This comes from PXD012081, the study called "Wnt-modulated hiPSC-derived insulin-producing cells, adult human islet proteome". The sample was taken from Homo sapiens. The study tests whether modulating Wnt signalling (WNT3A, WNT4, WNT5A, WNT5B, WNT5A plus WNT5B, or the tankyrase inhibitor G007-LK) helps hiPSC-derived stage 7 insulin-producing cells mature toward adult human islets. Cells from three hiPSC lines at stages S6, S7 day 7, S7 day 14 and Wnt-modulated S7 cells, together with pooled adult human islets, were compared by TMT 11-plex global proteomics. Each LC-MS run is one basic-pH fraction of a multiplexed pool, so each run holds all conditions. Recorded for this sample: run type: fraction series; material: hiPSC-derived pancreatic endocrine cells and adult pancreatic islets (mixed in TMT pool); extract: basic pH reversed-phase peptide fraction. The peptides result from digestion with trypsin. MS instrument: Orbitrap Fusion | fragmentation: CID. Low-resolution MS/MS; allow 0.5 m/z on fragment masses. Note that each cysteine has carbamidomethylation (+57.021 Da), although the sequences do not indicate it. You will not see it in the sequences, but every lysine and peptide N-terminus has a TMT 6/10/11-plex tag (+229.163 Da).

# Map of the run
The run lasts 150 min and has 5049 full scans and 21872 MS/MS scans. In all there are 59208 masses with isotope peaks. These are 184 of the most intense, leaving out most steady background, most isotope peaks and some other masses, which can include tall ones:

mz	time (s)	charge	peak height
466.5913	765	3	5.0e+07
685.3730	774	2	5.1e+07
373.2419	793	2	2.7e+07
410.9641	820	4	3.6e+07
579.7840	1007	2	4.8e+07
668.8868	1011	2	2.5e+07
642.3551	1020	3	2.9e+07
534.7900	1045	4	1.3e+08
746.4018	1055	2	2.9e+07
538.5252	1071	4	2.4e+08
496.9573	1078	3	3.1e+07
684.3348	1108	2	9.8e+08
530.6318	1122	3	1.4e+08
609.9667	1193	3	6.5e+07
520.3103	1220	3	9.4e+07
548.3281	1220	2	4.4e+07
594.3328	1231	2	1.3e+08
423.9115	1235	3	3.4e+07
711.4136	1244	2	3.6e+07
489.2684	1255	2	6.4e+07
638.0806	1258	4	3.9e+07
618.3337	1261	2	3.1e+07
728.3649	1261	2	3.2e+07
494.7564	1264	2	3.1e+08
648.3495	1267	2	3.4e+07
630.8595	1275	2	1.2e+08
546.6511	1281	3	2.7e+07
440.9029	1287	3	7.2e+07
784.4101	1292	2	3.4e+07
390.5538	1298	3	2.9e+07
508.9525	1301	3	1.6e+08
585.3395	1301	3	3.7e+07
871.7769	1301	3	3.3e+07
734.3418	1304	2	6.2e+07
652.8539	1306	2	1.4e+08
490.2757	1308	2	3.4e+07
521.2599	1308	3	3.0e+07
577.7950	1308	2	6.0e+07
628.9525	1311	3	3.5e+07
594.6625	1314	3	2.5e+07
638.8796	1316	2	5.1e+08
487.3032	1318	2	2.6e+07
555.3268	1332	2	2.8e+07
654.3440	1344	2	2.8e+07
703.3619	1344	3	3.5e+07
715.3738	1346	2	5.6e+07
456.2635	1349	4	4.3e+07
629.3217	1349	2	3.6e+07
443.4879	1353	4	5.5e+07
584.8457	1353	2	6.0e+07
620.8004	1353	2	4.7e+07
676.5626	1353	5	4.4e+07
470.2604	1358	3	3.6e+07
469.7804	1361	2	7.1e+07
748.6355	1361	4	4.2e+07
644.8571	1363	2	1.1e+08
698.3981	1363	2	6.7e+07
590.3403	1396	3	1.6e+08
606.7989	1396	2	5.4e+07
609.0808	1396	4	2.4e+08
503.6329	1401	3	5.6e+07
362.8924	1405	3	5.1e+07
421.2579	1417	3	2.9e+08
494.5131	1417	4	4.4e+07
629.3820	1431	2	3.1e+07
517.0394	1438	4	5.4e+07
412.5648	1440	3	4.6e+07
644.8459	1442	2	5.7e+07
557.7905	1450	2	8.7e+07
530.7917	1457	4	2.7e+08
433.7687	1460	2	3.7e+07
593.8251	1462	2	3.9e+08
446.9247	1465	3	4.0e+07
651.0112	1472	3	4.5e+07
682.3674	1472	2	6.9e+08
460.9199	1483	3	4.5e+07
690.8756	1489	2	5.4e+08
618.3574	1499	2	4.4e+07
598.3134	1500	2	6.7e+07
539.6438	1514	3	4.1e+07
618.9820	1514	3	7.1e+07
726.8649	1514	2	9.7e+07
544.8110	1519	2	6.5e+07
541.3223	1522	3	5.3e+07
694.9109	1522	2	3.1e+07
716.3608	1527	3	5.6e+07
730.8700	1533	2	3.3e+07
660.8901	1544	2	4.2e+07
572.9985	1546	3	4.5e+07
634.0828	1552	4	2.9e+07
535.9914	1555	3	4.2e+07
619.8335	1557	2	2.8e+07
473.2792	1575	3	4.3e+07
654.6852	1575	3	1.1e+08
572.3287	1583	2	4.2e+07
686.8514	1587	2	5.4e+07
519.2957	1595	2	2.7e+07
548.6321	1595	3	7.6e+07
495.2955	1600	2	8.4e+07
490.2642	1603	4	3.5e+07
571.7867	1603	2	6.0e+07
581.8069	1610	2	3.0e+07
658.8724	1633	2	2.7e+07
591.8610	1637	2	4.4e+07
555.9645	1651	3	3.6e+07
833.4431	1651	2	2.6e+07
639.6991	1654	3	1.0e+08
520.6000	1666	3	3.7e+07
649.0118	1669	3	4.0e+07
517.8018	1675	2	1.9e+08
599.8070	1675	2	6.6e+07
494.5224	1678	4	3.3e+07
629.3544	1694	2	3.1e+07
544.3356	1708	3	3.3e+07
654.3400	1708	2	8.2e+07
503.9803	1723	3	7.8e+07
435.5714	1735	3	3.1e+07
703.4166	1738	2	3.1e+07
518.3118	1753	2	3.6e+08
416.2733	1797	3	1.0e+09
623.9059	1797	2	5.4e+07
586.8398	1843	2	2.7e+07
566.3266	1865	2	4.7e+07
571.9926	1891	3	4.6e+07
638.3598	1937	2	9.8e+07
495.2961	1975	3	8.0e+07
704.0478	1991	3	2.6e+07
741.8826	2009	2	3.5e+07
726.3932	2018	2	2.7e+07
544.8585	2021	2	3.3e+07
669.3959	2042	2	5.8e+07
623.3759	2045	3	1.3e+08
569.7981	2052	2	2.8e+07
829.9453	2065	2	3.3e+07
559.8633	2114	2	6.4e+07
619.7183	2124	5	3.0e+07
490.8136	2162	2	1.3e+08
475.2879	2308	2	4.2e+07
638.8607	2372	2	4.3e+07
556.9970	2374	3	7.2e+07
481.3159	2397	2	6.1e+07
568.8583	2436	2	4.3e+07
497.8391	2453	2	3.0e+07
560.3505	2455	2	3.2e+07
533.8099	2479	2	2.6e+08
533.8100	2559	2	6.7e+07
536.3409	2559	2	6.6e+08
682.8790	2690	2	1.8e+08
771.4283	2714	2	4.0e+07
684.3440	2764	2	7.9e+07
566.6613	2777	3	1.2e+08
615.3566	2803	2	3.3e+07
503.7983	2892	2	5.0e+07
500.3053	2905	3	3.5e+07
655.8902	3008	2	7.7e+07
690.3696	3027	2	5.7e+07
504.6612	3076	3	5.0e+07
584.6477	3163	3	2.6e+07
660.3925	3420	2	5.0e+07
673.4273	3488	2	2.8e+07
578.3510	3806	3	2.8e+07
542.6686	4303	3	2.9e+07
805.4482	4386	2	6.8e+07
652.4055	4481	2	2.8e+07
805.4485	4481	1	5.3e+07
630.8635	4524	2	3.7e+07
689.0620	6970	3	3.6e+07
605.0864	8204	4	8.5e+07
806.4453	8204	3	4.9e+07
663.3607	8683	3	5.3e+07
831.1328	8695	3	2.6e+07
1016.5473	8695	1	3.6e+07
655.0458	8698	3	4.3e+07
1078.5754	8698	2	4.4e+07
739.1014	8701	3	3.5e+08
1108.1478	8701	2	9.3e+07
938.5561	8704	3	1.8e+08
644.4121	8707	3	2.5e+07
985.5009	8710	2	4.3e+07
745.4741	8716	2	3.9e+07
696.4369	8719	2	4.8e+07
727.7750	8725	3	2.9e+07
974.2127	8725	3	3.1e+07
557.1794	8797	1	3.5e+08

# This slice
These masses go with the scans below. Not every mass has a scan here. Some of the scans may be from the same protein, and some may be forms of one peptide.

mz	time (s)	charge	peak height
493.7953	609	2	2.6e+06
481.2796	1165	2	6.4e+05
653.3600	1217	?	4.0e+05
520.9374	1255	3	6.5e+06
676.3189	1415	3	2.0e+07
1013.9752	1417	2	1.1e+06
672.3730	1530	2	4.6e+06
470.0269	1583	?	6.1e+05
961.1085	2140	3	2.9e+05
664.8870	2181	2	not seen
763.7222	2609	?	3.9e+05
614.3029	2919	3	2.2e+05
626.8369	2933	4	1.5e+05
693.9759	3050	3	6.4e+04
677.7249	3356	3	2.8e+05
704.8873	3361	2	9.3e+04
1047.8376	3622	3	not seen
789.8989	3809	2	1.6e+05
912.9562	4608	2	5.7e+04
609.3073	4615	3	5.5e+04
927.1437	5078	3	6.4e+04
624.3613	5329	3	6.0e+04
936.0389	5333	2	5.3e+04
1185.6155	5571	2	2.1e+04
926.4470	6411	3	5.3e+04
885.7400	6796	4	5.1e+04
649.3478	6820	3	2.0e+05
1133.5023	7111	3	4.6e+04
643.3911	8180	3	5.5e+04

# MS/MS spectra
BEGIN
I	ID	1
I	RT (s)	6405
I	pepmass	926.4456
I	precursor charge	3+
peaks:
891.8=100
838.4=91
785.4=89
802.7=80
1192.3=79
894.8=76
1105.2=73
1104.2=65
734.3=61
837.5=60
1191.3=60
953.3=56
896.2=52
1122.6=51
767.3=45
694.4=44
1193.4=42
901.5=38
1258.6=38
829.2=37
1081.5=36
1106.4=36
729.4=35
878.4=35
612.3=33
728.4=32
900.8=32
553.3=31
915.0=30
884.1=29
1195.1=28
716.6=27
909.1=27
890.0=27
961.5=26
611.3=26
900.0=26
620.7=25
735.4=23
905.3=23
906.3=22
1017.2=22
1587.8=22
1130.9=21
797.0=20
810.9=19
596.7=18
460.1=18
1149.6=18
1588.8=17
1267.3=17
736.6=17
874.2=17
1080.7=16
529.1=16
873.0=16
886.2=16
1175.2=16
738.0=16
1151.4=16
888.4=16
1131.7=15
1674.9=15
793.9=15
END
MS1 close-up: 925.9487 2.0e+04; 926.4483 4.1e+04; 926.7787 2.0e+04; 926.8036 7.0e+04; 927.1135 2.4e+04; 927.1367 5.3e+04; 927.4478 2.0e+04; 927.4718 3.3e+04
Best match: DM[+15.9949]NQPSSSFFSISPTSNSSATIAR
Est. probability: 60%
Fragment assignments: 460.1 -> y4, 596.7 -> y12++, 734.3 -> b4, 735.4 -> b4 isotope, 793.9 -> b12++, 837.5 -> b13++, 888.4 -> y9-H2O, 1080.7 -> b18++, 1104.2 -> y11, 1191.3 -> y12

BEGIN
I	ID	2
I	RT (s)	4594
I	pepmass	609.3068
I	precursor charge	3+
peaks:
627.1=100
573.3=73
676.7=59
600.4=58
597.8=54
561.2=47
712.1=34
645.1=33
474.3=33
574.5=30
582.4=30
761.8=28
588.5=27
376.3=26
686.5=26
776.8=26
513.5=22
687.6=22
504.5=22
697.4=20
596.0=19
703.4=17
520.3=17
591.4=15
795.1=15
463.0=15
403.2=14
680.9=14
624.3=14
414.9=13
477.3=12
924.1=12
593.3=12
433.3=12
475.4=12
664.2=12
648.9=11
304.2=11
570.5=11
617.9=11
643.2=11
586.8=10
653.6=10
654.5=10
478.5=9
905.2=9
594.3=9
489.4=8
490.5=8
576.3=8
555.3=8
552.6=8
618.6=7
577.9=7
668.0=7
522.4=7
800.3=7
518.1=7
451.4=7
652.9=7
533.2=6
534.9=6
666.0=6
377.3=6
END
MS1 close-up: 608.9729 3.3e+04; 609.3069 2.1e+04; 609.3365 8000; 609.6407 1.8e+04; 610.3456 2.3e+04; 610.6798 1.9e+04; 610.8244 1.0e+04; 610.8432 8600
Best match: MSSEMETNIVAVER at M+1
Est. probability: 99%
Fragment assignments: 304.2 -> y2, 403.2 -> y3, 451.4 -> y8++, 474.3 -> y4, 475.4 -> y4 isotope, 513.5 -> b7++, 555.3 -> y5-H2O, 561.2 -> b8-H2O++, 570.5 -> b8++, 573.3 -> y5, 627.1 -> b9++, 664.2 -> b4, 676.7 -> b10++, 686.5 -> y6, 712.1 -> b11++, 800.3 -> y7

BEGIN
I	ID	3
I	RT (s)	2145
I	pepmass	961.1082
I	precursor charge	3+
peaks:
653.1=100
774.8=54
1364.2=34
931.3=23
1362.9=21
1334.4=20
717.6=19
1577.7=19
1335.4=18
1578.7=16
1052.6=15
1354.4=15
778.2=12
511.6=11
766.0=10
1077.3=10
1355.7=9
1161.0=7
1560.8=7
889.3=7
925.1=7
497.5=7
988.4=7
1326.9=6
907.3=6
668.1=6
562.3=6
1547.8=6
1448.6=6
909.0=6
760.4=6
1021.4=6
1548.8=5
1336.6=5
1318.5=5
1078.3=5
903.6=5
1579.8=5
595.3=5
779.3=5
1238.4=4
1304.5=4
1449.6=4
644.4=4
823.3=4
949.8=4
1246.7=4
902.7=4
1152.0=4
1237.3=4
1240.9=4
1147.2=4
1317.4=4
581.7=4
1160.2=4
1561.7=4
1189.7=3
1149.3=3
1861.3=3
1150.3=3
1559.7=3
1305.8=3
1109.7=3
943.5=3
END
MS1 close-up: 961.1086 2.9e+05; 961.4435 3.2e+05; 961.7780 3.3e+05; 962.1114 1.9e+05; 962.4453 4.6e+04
Best match: CNCKPADENPCGLESECLNR
Est. probability: 99%
Fragment assignments: 511.6 -> b4++, 595.3 -> b6++, 653.1 -> b7++, 717.6 -> b8++, 774.8 -> b9++, 778.2 -> y6, 779.3 -> y6 isotope, 889.3 -> y7-H2O, 907.3 -> y7, 931.3 -> b12++ or y16++, 1021.4 -> b4, 1052.6 -> b14++, 1077.3 -> y9, 1078.3 -> y9 isotope, 1246.7 -> y19++, 1304.5 -> b7, 1317.4 -> y11-NH3, 1334.4 -> y11, 1335.4 -> y11 isotope, 1354.4 -> b19++, 1448.6 -> y12, 1449.6 -> y12 isotope, 1577.7 -> y13, 1578.7 -> y13 isotope

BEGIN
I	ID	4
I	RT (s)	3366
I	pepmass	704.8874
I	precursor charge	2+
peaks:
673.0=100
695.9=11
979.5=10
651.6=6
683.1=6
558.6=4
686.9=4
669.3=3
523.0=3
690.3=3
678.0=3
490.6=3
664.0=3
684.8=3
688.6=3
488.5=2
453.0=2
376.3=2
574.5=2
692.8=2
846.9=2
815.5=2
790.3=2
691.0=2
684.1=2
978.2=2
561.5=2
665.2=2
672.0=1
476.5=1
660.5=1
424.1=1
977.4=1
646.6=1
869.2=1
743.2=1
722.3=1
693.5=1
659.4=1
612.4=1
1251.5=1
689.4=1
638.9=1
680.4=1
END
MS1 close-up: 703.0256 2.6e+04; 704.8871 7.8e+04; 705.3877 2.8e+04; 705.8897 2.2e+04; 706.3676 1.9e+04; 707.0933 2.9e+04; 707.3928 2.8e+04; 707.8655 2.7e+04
Best match: SAGEVLM[+15.9949]TISR
Est. probability: 35%
Fragment assignments: 574.5 -> b4, 673.0 -> b5, 695.9 -> precursor-H2O++

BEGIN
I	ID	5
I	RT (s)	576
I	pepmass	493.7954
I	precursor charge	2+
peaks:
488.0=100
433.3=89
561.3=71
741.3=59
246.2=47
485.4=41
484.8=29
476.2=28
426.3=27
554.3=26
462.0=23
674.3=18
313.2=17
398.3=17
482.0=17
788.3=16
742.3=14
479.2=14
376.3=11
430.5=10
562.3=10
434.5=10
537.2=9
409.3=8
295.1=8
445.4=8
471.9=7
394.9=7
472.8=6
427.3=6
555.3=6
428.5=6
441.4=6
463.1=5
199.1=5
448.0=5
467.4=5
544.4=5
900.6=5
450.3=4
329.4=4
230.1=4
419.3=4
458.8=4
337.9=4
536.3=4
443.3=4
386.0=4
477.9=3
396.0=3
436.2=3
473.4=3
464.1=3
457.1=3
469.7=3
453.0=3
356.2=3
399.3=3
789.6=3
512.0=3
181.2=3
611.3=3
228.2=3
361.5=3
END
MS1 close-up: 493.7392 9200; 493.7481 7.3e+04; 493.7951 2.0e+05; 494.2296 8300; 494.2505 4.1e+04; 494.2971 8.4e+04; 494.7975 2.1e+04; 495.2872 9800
Best match: VPVTDAR
Est. probability: 90%
Fragment assignments: 246.2 -> y2, 398.3 -> a2, 426.3 -> b2, 427.3 -> b2 isotope, 462.0 -> y4, 463.1 -> y4 isotope, 484.8 -> precursor-H2O++, 561.3 -> y5, 562.3 -> y5 isotope, 741.3 -> b5, 742.3 -> b5 isotope

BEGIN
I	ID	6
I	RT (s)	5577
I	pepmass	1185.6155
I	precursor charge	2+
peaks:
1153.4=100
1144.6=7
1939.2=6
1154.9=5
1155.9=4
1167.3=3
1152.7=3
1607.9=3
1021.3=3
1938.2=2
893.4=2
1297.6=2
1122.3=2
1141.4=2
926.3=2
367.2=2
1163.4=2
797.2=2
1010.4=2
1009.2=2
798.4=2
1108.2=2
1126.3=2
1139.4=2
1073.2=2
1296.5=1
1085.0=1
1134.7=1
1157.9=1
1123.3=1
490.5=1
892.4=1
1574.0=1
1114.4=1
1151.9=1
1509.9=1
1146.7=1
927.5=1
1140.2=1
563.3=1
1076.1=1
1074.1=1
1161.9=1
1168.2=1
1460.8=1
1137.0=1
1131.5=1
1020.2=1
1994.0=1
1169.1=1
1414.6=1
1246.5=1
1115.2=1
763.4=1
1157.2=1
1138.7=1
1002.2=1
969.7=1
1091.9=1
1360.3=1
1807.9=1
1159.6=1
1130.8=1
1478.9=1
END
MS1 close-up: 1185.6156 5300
Best match: HPVSLEQYLM[+15.9949]EGSYNK at M+1
Est. probability: 70%
Other contenders: HPVSLEQ[+0.9840]YLM[+15.9949]EGSYNK (15%)
A deamidated peptide is hard to tell from a heavier isotope of the unmodified one.
Fragment assignments, taking the likeliest candidate: nothing assigned

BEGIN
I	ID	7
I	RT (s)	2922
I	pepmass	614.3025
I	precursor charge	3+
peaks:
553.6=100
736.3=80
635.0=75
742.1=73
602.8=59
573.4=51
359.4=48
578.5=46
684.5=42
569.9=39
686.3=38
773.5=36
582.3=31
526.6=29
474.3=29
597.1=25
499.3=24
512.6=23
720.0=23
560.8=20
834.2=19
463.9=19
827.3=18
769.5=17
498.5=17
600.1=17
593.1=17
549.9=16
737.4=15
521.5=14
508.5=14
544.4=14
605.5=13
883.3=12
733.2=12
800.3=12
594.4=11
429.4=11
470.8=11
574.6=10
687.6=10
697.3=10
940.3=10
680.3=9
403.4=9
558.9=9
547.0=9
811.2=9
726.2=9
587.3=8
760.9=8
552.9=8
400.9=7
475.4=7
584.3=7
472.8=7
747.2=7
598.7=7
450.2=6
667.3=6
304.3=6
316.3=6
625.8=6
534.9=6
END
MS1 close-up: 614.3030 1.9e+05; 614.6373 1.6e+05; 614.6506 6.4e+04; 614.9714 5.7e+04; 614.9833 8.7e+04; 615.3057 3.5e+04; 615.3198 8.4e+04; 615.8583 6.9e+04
Best match: M[+15.9949]SSEMETNIVAVER
Est. probability: 65%
Other contenders: MSSEM[+15.9949]ETNIVAVER (25%)
The doubt is over which residue is modified.
Fragment assignments, taking the likeliest candidate: 304.3 -> y2, 400.9 -> y7++, 474.3 -> y4, 475.4 -> y4 isotope, 521.5 -> b7++, 573.4 -> y5, 578.5 -> b8++, 625.8 -> b9-H2O++, 635.0 -> b9++, 680.3 -> b4, 684.5 -> b10++, 686.3 -> y6, 720.0 -> b11++, 733.2 -> y13++, 769.5 -> b12++, 800.3 -> y7, 811.2 -> b5, 834.2 -> b13++, 940.3 -> b6

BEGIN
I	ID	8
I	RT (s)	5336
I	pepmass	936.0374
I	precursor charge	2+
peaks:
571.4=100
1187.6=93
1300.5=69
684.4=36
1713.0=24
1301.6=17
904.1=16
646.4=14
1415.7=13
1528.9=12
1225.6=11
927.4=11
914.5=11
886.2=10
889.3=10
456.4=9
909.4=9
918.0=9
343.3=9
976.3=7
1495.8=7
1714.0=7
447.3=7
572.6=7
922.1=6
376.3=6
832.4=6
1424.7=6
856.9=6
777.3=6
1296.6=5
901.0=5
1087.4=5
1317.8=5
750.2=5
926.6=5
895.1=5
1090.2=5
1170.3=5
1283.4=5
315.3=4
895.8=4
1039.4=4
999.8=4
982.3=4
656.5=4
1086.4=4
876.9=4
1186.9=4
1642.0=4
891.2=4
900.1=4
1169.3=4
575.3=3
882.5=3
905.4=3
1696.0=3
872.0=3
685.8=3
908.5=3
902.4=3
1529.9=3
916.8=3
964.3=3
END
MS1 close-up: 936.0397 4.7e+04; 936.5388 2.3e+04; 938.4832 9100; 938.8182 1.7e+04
Best match: LLDLPNSGGEAQAK
Est. probability: 99%
Fragment assignments: 315.3 -> a1, 343.3 -> b1, 376.3 -> y1, 447.3 -> y2, 456.4 -> b2, 571.4 -> b3, 575.3 -> y3, 646.4 -> y4, 656.5 -> a4, 684.4 -> b4, 832.4 -> y6, 889.3 -> y7, 1039.4 -> b8, 1187.6 -> y10, 1225.6 -> b10, 1296.6 -> b11, 1300.5 -> y11, 1301.6 -> y11 isotope, 1415.7 -> y12, 1424.7 -> b12, 1495.8 -> b13, 1528.9 -> y13, 1529.9 -> y13 isotope

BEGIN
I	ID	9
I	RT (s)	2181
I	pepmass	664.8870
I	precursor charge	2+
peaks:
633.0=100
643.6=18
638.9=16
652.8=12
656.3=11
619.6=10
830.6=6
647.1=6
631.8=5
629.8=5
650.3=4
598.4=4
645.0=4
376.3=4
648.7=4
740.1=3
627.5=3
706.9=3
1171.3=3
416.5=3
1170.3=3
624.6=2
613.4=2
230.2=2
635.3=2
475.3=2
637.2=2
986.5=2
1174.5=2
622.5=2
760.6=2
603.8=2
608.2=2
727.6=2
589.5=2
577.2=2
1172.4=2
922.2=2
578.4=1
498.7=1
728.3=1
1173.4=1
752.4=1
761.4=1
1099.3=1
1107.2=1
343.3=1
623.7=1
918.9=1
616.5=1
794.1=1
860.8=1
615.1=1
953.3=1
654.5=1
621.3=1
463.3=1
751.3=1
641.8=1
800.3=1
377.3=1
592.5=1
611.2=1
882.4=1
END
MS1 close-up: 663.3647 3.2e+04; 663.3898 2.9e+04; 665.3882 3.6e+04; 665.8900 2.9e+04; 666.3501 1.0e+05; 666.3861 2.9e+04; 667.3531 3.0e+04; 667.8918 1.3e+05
Best match: LM[+15.9949]VYNSK
Est. probability: 90%
Fragment assignments: 376.3 -> y1, 377.3 -> y1 isotope

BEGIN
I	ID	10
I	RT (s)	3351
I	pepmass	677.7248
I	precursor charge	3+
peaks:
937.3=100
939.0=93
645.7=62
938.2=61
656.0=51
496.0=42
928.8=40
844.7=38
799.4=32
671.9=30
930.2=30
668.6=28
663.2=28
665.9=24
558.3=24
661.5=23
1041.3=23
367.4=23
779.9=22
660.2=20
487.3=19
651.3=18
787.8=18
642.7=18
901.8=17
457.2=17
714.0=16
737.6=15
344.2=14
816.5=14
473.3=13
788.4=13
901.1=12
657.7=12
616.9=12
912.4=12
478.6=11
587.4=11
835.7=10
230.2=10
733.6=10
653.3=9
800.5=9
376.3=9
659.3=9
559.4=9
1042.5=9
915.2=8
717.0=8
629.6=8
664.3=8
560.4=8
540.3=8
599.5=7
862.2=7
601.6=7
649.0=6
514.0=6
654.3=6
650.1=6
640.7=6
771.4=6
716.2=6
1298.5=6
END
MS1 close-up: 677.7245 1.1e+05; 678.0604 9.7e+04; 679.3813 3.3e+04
Best match: NLTLQLEQESNKR
Est. probability: 99%
Fragment assignments: 344.2 -> b1, 367.4 -> y4++, 457.2 -> b2, 496.0 -> y6++, 540.3 -> b3-H2O, 558.3 -> b3, 559.4 -> b3 isotope, 616.9 -> y8++, 640.7 -> b9-H2O++, 653.3 -> b4-H2O, 671.9 -> precursor-H2O+++, 733.6 -> y4, 737.6 -> y10++, 771.4 -> a5, 787.8 -> y11++, 799.4 -> b5, 800.5 -> b5 isotope, 844.7 -> y12++, 862.2 -> y5, 912.4 -> b6, 928.8 -> b12++, 1298.5 -> b9

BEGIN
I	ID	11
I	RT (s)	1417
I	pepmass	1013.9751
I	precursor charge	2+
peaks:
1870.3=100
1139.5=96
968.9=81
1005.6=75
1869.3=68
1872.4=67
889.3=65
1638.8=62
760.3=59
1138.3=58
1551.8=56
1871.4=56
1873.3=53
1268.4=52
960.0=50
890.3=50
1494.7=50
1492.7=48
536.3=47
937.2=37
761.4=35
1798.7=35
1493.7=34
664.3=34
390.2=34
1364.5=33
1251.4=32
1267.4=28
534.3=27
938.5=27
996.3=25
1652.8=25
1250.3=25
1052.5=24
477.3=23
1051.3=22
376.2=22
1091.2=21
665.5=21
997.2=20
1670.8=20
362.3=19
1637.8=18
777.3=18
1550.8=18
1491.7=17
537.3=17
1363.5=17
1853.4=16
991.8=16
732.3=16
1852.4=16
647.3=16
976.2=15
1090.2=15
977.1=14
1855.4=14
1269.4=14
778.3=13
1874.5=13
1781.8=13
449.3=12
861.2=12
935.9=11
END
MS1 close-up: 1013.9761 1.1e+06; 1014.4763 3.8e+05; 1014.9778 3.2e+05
Best match: CSGPEESNCLQCK
Est. probability: 99%
Fragment assignments: 362.3 -> a1, 376.2 -> y1, 390.2 -> b1, 449.3 -> a2, 477.3 -> b2, 534.3 -> b3, 536.3 -> y2, 537.3 -> y2 isotope, 647.3 -> y3-NH3, 664.3 -> y3, 732.3 -> a5, 760.3 -> b5, 761.4 -> b5 isotope, 777.3 -> y4, 889.3 -> b6, 937.2 -> y5, 976.2 -> b7, 1051.3 -> y6, 1090.2 -> b8, 1138.3 -> y7, 1250.3 -> b9, 1267.4 -> y8, 1363.5 -> b10, 1491.7 -> b11, 1550.8 -> y11, 1637.8 -> y12

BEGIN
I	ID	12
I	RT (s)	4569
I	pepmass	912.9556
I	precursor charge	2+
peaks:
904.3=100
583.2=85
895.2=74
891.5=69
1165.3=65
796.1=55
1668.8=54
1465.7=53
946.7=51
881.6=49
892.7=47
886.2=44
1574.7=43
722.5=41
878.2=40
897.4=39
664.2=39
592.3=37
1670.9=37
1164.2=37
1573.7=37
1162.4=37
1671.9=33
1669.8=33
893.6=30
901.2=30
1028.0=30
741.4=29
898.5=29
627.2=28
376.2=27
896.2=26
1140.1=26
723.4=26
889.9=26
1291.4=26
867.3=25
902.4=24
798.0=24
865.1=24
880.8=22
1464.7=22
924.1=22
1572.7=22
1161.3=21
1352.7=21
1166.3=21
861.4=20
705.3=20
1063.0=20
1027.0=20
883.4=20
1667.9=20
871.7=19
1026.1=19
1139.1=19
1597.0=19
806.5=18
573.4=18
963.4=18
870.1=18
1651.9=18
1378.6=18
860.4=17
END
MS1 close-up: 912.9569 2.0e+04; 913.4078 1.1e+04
Best match: MSSEMETNIVAVER
Est. probability: 90%
Fragment assignments: 573.4 -> y5, 664.2 -> b4, 883.4 -> y8-H2O, 904.3 -> precursor-H2O++, 1464.7 -> y13

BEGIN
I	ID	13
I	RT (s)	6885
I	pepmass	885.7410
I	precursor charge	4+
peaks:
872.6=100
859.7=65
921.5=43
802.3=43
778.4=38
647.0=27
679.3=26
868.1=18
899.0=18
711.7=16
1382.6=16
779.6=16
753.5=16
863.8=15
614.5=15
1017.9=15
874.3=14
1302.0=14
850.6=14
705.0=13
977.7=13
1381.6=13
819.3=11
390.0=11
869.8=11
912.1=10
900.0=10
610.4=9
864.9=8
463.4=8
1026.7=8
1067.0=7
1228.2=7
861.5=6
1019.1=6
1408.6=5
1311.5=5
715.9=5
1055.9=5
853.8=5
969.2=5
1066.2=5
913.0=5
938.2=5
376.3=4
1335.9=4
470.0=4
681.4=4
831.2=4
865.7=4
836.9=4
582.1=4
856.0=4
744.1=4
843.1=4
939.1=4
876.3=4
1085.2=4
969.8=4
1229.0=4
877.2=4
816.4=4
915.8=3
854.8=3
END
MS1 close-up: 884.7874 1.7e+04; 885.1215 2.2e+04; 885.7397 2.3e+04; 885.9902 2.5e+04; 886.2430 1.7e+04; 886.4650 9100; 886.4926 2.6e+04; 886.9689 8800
Best match: KQENKDEALPPPPPPEFCPAFSK
Est. probability: 99%
Fragment assignments: 376.3 -> y1, 390.0 -> y5++, 463.4 -> y2, 610.4 -> y3, 647.0 -> b11+++, 679.3 -> b12+++, 681.4 -> y4, 705.0 -> y10++, 711.7 -> b13+++, 715.9 -> b6++, 753.5 -> y11++, 778.4 -> y5, 802.3 -> y12++, 819.3 -> b16+++, 850.6 -> y13++, 872.6 -> b9++, 899.0 -> y14++, 969.8 -> b11++, 977.7 -> b20+++, 1017.9 -> b12++, 1228.2 -> b16++, 1302.0 -> b17++, 1311.5 -> y9, 1381.6 -> b18++, 1408.6 -> y10

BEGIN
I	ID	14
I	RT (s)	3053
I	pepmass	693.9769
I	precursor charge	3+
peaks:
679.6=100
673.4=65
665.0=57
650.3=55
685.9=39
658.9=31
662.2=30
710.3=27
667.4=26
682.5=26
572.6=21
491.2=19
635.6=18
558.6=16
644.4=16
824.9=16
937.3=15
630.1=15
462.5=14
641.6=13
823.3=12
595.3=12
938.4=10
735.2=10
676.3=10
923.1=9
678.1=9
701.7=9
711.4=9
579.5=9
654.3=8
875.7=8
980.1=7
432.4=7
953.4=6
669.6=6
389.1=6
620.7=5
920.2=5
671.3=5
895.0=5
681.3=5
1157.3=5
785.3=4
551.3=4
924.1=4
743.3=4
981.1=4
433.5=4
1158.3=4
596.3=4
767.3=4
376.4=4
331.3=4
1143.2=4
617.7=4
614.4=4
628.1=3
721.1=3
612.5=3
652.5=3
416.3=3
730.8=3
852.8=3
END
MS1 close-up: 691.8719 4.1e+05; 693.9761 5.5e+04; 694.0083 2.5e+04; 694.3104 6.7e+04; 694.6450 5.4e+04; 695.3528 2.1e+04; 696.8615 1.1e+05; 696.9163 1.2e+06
Best match: CECPM[+15.9949]GYNLDYTGVR
Est. probability: 99%
Fragment assignments: 331.3 -> y3, 432.4 -> y4, 491.2 -> a2, 572.6 -> b7++, 579.5 -> y10++, 595.3 -> y5, 596.3 -> y5 isotope, 685.9 -> b9++, 701.7 -> y12++, 710.3 -> y6, 711.4 -> y6 isotope, 743.3 -> b10++, 823.3 -> y7, 824.9 -> b11++, 923.1 -> b5, 924.1 -> b5 isotope, 937.3 -> y8, 938.4 -> y8 isotope, 953.4 -> b14++

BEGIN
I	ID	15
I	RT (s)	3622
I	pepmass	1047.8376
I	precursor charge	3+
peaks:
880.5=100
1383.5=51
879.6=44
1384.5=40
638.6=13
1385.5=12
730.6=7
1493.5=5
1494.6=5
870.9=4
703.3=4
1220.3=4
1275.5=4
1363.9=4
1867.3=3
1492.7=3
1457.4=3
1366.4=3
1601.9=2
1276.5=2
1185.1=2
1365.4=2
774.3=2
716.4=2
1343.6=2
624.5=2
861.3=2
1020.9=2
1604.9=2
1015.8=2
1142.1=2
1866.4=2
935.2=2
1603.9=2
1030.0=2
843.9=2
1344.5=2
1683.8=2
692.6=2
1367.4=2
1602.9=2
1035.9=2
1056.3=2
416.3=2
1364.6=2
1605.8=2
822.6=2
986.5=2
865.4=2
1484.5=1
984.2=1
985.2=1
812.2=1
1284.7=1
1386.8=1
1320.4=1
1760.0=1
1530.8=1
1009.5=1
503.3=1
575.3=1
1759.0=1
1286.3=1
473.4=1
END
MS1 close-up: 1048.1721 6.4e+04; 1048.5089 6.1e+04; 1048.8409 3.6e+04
Best match: WSAEASGKPSPSDPGSGTATMMNSSSR
Est. probability: 99%
Fragment assignments: 638.6 -> b8++, 703.3 -> b4, 730.6 -> b10++, 774.3 -> b5, 861.3 -> b6, 870.9 -> b13-H2O++, 879.6 -> b13++, 1220.3 -> y23++, 1363.9 -> y26++, 1365.4 -> y14-H2O, 1366.4 -> y14-NH3, 1367.4 -> y14-NH3 isotope, 1383.5 -> y14, 1384.5 -> y14 isotope

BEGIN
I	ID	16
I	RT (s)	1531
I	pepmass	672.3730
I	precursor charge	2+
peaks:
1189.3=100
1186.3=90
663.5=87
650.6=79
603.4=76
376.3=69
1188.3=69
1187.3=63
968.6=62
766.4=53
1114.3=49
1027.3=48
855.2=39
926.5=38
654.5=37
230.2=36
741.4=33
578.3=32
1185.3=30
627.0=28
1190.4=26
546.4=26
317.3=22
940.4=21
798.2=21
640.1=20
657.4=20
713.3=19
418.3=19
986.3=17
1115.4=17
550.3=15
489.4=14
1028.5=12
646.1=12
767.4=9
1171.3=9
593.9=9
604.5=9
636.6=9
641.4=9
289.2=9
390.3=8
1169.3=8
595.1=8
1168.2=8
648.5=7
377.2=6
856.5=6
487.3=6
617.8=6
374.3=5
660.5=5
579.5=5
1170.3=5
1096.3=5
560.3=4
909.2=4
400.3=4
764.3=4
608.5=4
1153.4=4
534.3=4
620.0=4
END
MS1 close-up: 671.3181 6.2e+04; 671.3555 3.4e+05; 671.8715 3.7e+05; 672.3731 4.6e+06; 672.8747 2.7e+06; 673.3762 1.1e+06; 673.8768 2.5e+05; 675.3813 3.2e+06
Best match: STCYGGIK
Est. probability: 99%
Fragment assignments: 289.2 -> a1, 317.3 -> b1, 376.3 -> y1, 377.2 -> y1 isotope, 390.3 -> a2, 400.3 -> b2-H2O, 418.3 -> b2, 489.4 -> y2, 546.4 -> y3, 550.3 -> a3, 560.3 -> b3-H2O, 578.3 -> b3, 603.4 -> y4, 604.5 -> y4 isotope, 663.5 -> precursor-H2O++, 713.3 -> a4, 741.4 -> b4, 766.4 -> y5, 767.4 -> y5 isotope, 798.2 -> b5, 855.2 -> b6, 926.5 -> y6, 940.4 -> a7, 968.6 -> b7, 1027.3 -> y7, 1028.5 -> y7 isotope

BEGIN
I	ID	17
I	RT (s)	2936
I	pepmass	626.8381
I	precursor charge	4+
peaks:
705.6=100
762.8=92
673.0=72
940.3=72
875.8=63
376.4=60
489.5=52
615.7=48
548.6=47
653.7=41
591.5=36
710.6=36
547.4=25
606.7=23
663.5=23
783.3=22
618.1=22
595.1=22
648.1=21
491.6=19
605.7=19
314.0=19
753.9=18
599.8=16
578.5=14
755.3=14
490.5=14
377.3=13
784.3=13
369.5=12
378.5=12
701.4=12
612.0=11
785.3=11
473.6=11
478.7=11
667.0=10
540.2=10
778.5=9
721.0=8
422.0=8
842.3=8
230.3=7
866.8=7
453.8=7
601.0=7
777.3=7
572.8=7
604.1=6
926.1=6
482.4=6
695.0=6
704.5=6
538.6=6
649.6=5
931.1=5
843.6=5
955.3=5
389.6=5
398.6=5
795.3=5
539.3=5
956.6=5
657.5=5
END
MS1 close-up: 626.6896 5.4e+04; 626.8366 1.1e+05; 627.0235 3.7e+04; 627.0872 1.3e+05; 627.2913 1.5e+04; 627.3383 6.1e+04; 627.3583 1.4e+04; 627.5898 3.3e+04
Best match: DSDYLKNDNPEEHLK
Est. probability: 99%
Fragment assignments: 314.0 -> y3++, 376.4 -> y1, 377.3 -> y1 isotope, 489.5 -> y2, 490.5 -> y2 isotope, 491.6 -> y6++, 547.4 -> b3, 548.6 -> y7++, 648.1 -> b7++, 653.7 -> y12+++, 673.0 -> b13+++, 705.6 -> b8++, 710.6 -> b14+++ or b4, 721.0 -> y14+++, 762.8 -> b9++, 875.8 -> b11++, 931.1 -> b12-H2O++, 940.3 -> b12++

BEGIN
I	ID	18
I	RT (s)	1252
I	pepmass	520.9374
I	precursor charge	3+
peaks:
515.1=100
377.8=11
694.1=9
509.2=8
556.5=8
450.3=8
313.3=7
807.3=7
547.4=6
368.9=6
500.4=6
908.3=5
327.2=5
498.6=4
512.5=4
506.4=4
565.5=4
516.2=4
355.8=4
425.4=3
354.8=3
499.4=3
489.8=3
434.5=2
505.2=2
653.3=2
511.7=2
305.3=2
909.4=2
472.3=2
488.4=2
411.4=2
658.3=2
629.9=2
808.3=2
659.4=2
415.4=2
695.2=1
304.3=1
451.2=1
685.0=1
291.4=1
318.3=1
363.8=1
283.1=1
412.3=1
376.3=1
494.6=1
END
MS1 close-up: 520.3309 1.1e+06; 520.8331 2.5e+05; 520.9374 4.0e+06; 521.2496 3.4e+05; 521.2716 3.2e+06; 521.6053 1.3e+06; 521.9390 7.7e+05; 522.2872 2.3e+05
Best match: GQTHTLEDFQR
Est. probability: 99%
Fragment assignments: 327.2 -> b4++, 377.8 -> b5++, 450.3 -> y3, 451.2 -> y3 isotope, 498.6 -> b7++, 515.1 -> precursor-H2O+++, 556.5 -> b8++, 653.3 -> b4, 694.1 -> y5, 695.2 -> y5 isotope, 807.3 -> y6, 808.3 -> y6 isotope, 908.3 -> y7, 909.4 -> y7 isotope

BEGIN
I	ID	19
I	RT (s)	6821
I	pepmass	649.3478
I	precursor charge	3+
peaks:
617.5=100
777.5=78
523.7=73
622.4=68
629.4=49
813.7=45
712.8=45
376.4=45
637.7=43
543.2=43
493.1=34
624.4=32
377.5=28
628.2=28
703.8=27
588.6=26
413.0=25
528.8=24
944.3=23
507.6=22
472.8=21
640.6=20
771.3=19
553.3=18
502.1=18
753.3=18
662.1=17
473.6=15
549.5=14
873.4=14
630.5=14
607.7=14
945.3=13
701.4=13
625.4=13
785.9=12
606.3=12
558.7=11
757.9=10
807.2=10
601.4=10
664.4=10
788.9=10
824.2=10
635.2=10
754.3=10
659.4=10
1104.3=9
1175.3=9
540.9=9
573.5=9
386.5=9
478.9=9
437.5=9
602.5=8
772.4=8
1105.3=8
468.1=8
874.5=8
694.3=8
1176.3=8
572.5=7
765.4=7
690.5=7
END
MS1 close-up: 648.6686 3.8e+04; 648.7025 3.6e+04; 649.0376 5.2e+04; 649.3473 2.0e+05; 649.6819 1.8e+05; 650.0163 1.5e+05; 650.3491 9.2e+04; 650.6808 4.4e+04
Best match: QGLTPFACAM[+15.9949]TFK
Est. probability: 99%
Fragment assignments: 376.4 -> y1, 437.5 -> b6++, 472.8 -> b7++, 502.1 -> y6++, 588.6 -> b9++, 606.3 -> y3-H2O, 624.4 -> y3, 625.4 -> y3 isotope, 629.4 -> b4, 630.5 -> b4 isotope, 659.4 -> y9++, 662.1 -> b10++, 712.8 -> b11++, 771.3 -> y4, 772.4 -> y4 isotope, 785.9 -> b12++ or y12-H2O++, 873.4 -> b6, 874.5 -> b6 isotope

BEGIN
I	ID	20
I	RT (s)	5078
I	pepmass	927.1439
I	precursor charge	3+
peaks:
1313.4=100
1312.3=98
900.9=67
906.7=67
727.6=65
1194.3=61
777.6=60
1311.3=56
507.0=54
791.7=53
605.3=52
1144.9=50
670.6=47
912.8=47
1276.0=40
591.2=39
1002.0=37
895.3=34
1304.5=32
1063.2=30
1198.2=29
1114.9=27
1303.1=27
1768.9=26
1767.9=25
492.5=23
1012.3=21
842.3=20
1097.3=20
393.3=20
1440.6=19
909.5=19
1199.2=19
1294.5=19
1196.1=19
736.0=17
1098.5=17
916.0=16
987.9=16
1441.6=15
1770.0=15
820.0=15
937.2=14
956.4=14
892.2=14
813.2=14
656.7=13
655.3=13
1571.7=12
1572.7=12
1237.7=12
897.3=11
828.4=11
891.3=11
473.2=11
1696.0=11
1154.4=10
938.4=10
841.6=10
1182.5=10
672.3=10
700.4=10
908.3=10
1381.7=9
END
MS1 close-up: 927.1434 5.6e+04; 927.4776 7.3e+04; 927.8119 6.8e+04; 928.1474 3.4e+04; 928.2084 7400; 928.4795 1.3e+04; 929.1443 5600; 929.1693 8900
Best match: YVYKPVMNQTCCPQYTIR
Est. probability: 99%
Fragment assignments: 393.3 -> b1, 492.5 -> b2, 507.0 -> b4++, 605.3 -> b6++, 670.6 -> b7++, 727.6 -> b8++, 777.6 -> y6, 791.7 -> b9++, 842.3 -> b10++, 1002.0 -> b12++, 1063.2 -> y15++, 1097.3 -> y8, 1114.9 -> b14++, 1144.9 -> y16++, 1194.3 -> y17++, 1196.1 -> b15++, 1237.7 -> b16-H2O++, 1294.5 -> b17-H2O++, 1303.1 -> b17++, 1440.6 -> y11, 1441.6 -> y11 isotope, 1571.7 -> y12, 1572.7 -> y12 isotope, 1767.9 -> y14, 1768.9 -> y14 isotope

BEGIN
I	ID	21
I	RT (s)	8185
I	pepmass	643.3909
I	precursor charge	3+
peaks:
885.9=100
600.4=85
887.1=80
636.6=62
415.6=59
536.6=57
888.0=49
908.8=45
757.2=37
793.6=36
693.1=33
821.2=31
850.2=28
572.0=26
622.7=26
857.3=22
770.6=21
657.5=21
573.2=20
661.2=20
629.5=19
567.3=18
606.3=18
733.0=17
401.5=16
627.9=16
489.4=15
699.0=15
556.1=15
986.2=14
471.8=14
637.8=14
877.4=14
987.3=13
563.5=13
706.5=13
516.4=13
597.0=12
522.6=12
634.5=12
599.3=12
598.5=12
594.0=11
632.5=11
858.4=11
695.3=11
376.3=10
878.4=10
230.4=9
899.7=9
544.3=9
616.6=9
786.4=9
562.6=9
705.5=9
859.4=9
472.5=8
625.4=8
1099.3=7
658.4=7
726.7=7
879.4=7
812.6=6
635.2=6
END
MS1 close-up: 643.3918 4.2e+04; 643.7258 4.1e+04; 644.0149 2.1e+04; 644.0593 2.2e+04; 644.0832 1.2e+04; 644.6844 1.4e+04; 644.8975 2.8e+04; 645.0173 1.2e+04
Best match: IKELEAEIQQLR
Est. probability: 99%
Fragment assignments: 415.6 -> b3++, 471.8 -> b4++, 536.6 -> b5++, 544.3 -> y4, 572.0 -> b6++, 636.6 -> b7++, 657.5 -> y5, 658.4 -> y5 isotope, 693.1 -> b8++, 757.2 -> b9++, 786.4 -> y6, 793.6 -> y11++, 821.2 -> b10++, 857.3 -> y7, 858.4 -> y7 isotope

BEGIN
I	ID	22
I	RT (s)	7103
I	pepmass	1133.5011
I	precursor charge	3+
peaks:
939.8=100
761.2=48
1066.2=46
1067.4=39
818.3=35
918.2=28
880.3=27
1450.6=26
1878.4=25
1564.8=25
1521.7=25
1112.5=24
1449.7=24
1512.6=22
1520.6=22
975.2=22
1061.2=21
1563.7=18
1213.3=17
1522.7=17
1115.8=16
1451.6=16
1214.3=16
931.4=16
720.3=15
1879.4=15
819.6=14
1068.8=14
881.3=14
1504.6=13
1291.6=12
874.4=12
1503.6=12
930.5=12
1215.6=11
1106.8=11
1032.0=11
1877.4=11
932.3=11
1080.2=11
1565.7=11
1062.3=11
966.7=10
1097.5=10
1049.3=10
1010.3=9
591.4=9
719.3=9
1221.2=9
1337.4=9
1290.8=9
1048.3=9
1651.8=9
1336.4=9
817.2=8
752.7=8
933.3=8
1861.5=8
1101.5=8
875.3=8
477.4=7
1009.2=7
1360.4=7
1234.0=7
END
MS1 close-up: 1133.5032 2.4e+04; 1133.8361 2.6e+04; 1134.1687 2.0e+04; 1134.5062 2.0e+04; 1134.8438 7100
Best match: TCIDVNECDLN[+0.9840]SNICM[+15.9949]FGECENTK
Est. probability: 50%
Other contenders: TCIDVNECDLNSNICM[+15.9949]FGECENTK at M+1 (30%); TCIDVNECDLNSN[+0.9840]ICM[+15.9949]FGECENTK (5%)
Fragment assignments, taking the likeliest candidate: 477.4 -> y2, 591.4 -> y3, 719.3 -> b4, 720.3 -> y4, 761.2 -> y10++, 817.2 -> y11++ or b12-H2O++, 818.3 -> b5, 874.4 -> y12++ or b13-H2O++, 880.3 -> y5, 881.3 -> y5 isotope, 918.2 -> y13++, 939.8 -> b14++, 975.2 -> y14++, 1009.2 -> y6, 1032.0 -> y15++, 1049.3 -> y7-NH3, 1061.2 -> b7, 1062.3 -> b7 isotope, 1066.2 -> y7, 1067.4 -> y7 isotope, 1213.3 -> y8, 1214.3 -> y8 isotope, 1221.2 -> b8, 1234.0 -> y18++, 1290.8 -> y19++, 1336.4 -> b9, 1337.4 -> b9 isotope, 1360.4 -> y9, 1449.7 -> b10, 1450.6 -> b10 isotope, 1520.6 -> y10, 1521.7 -> y10 isotope

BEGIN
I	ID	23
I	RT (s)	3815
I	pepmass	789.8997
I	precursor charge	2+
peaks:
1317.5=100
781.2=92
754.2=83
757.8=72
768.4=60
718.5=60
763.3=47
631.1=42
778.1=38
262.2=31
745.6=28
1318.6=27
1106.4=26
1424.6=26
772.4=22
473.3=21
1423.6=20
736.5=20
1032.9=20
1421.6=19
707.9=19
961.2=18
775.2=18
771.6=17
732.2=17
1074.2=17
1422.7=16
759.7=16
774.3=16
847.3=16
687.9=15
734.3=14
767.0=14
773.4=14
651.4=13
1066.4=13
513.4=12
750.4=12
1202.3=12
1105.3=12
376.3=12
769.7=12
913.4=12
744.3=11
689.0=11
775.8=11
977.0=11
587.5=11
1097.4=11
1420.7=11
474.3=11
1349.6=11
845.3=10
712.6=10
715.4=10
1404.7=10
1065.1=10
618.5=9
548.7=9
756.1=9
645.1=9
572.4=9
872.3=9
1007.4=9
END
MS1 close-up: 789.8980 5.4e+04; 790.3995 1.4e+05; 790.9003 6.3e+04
Best match: GTCWLNIQDSR
Est. probability: 99%
Fragment assignments: 262.2 -> y2, 732.2 -> y6, 734.3 -> b4, 781.2 -> precursor-H2O++, 845.3 -> y7, 847.3 -> b5, 961.2 -> b6, 1202.3 -> b8, 1317.5 -> b9, 1318.6 -> b9 isotope, 1404.7 -> b10

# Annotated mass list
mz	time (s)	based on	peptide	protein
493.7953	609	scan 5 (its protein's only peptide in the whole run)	VPVTDAR	DUSP21 (rests on one peptide)
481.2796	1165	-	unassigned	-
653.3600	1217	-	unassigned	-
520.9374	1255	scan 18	GQTHTLEDFQR	HSD17B10
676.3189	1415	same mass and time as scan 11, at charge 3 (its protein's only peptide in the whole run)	CSGPEESNCLQCK	CRELD1 (rests on one peptide)
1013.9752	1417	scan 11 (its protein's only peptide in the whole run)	CSGPEESNCLQCK	CRELD1 (rests on one peptide)
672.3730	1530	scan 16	STCYGGIK	FBN2
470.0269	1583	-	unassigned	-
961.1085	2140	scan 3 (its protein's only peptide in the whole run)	CNCKPADENPCGLESECLNR	NSD3 (rests on one peptide)
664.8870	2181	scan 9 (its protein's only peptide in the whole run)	LM[+15.9949]VYNSK	GORASP1 (rests on one peptide)
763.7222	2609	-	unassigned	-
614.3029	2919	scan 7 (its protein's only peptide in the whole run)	M[+15.9949]SSEMETNIVAVER (site uncertain)	ABCC1 (rests on one peptide)
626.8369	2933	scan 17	DSDYLKNDNPEEHLK	MIA3
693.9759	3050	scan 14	CECPM[+15.9949]GYNLDYTGVR	FBN2
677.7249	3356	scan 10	NLTLQLEQESNKR	ROCK1
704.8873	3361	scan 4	SAGEVLM[+15.9949]TISR (only a guess)	WDFY3, if the peptide is right
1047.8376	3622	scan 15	WSAEASGKPSPSDPGSGTATMMNSSSR	MIA3
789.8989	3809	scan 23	GTCWLNIQDSR	FBN2
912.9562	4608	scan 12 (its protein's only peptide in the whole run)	MSSEMETNIVAVER	ABCC1 (rests on one peptide)
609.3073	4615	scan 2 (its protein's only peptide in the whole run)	MSSEMETNIVAVER at M+1	ABCC1 (rests on one peptide)
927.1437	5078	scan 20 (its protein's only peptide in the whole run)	YVYKPVMNQTCCPQYTIR	ATE1 (rests on one peptide)
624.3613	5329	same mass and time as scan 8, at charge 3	LLDLPNSGGEAQAK	HSD17B10
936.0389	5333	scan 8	LLDLPNSGGEAQAK	HSD17B10
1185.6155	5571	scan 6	HPVSLEQYLM[+15.9949]EGSYNK at M+1 (uncertain)	PSMD8
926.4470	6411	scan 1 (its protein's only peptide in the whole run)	DM[+15.9949]NQPSSSFFSISPTSNSSATIAR (uncertain)	STAU2, if the peptide is right (rests on one peptide)
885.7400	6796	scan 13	KQENKDEALPPPPPPEFCPAFSK	UBR1
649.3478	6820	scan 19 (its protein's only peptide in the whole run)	QGLTPFACAM[+15.9949]TFK	ANKFY1 (rests on one peptide)
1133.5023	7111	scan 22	TCIDVNECDLN[+0.9840]SNICM[+15.9949]FGECENTK (modification uncertain)	FBN2
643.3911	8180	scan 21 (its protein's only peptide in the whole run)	IKELEAEIQQLR	DIAPH2 (rests on one peptide)

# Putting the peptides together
- Scans 8 and 18: 2 peptides of 3-hydroxyacyl-CoA dehydrogenase type-2 (HSD17B10, Q99714). These scans cover residues 39-52 and 106-116 of its 261 residues.
- Scans 14, 16, 22 and 23: 4 peptides of Fibrillin-2 (FBN2, P35556). These scans cover residues 704-711, 896-906, 1322-1345 and 2196-2210 of its 2912 residues.
- Scans 15 and 17: 2 peptides of Transport and Golgi organization protein 1 homolog (MIA3, Q5JRA6). These scans cover residues 849-863 and 1716-1742 of its 1907 residues.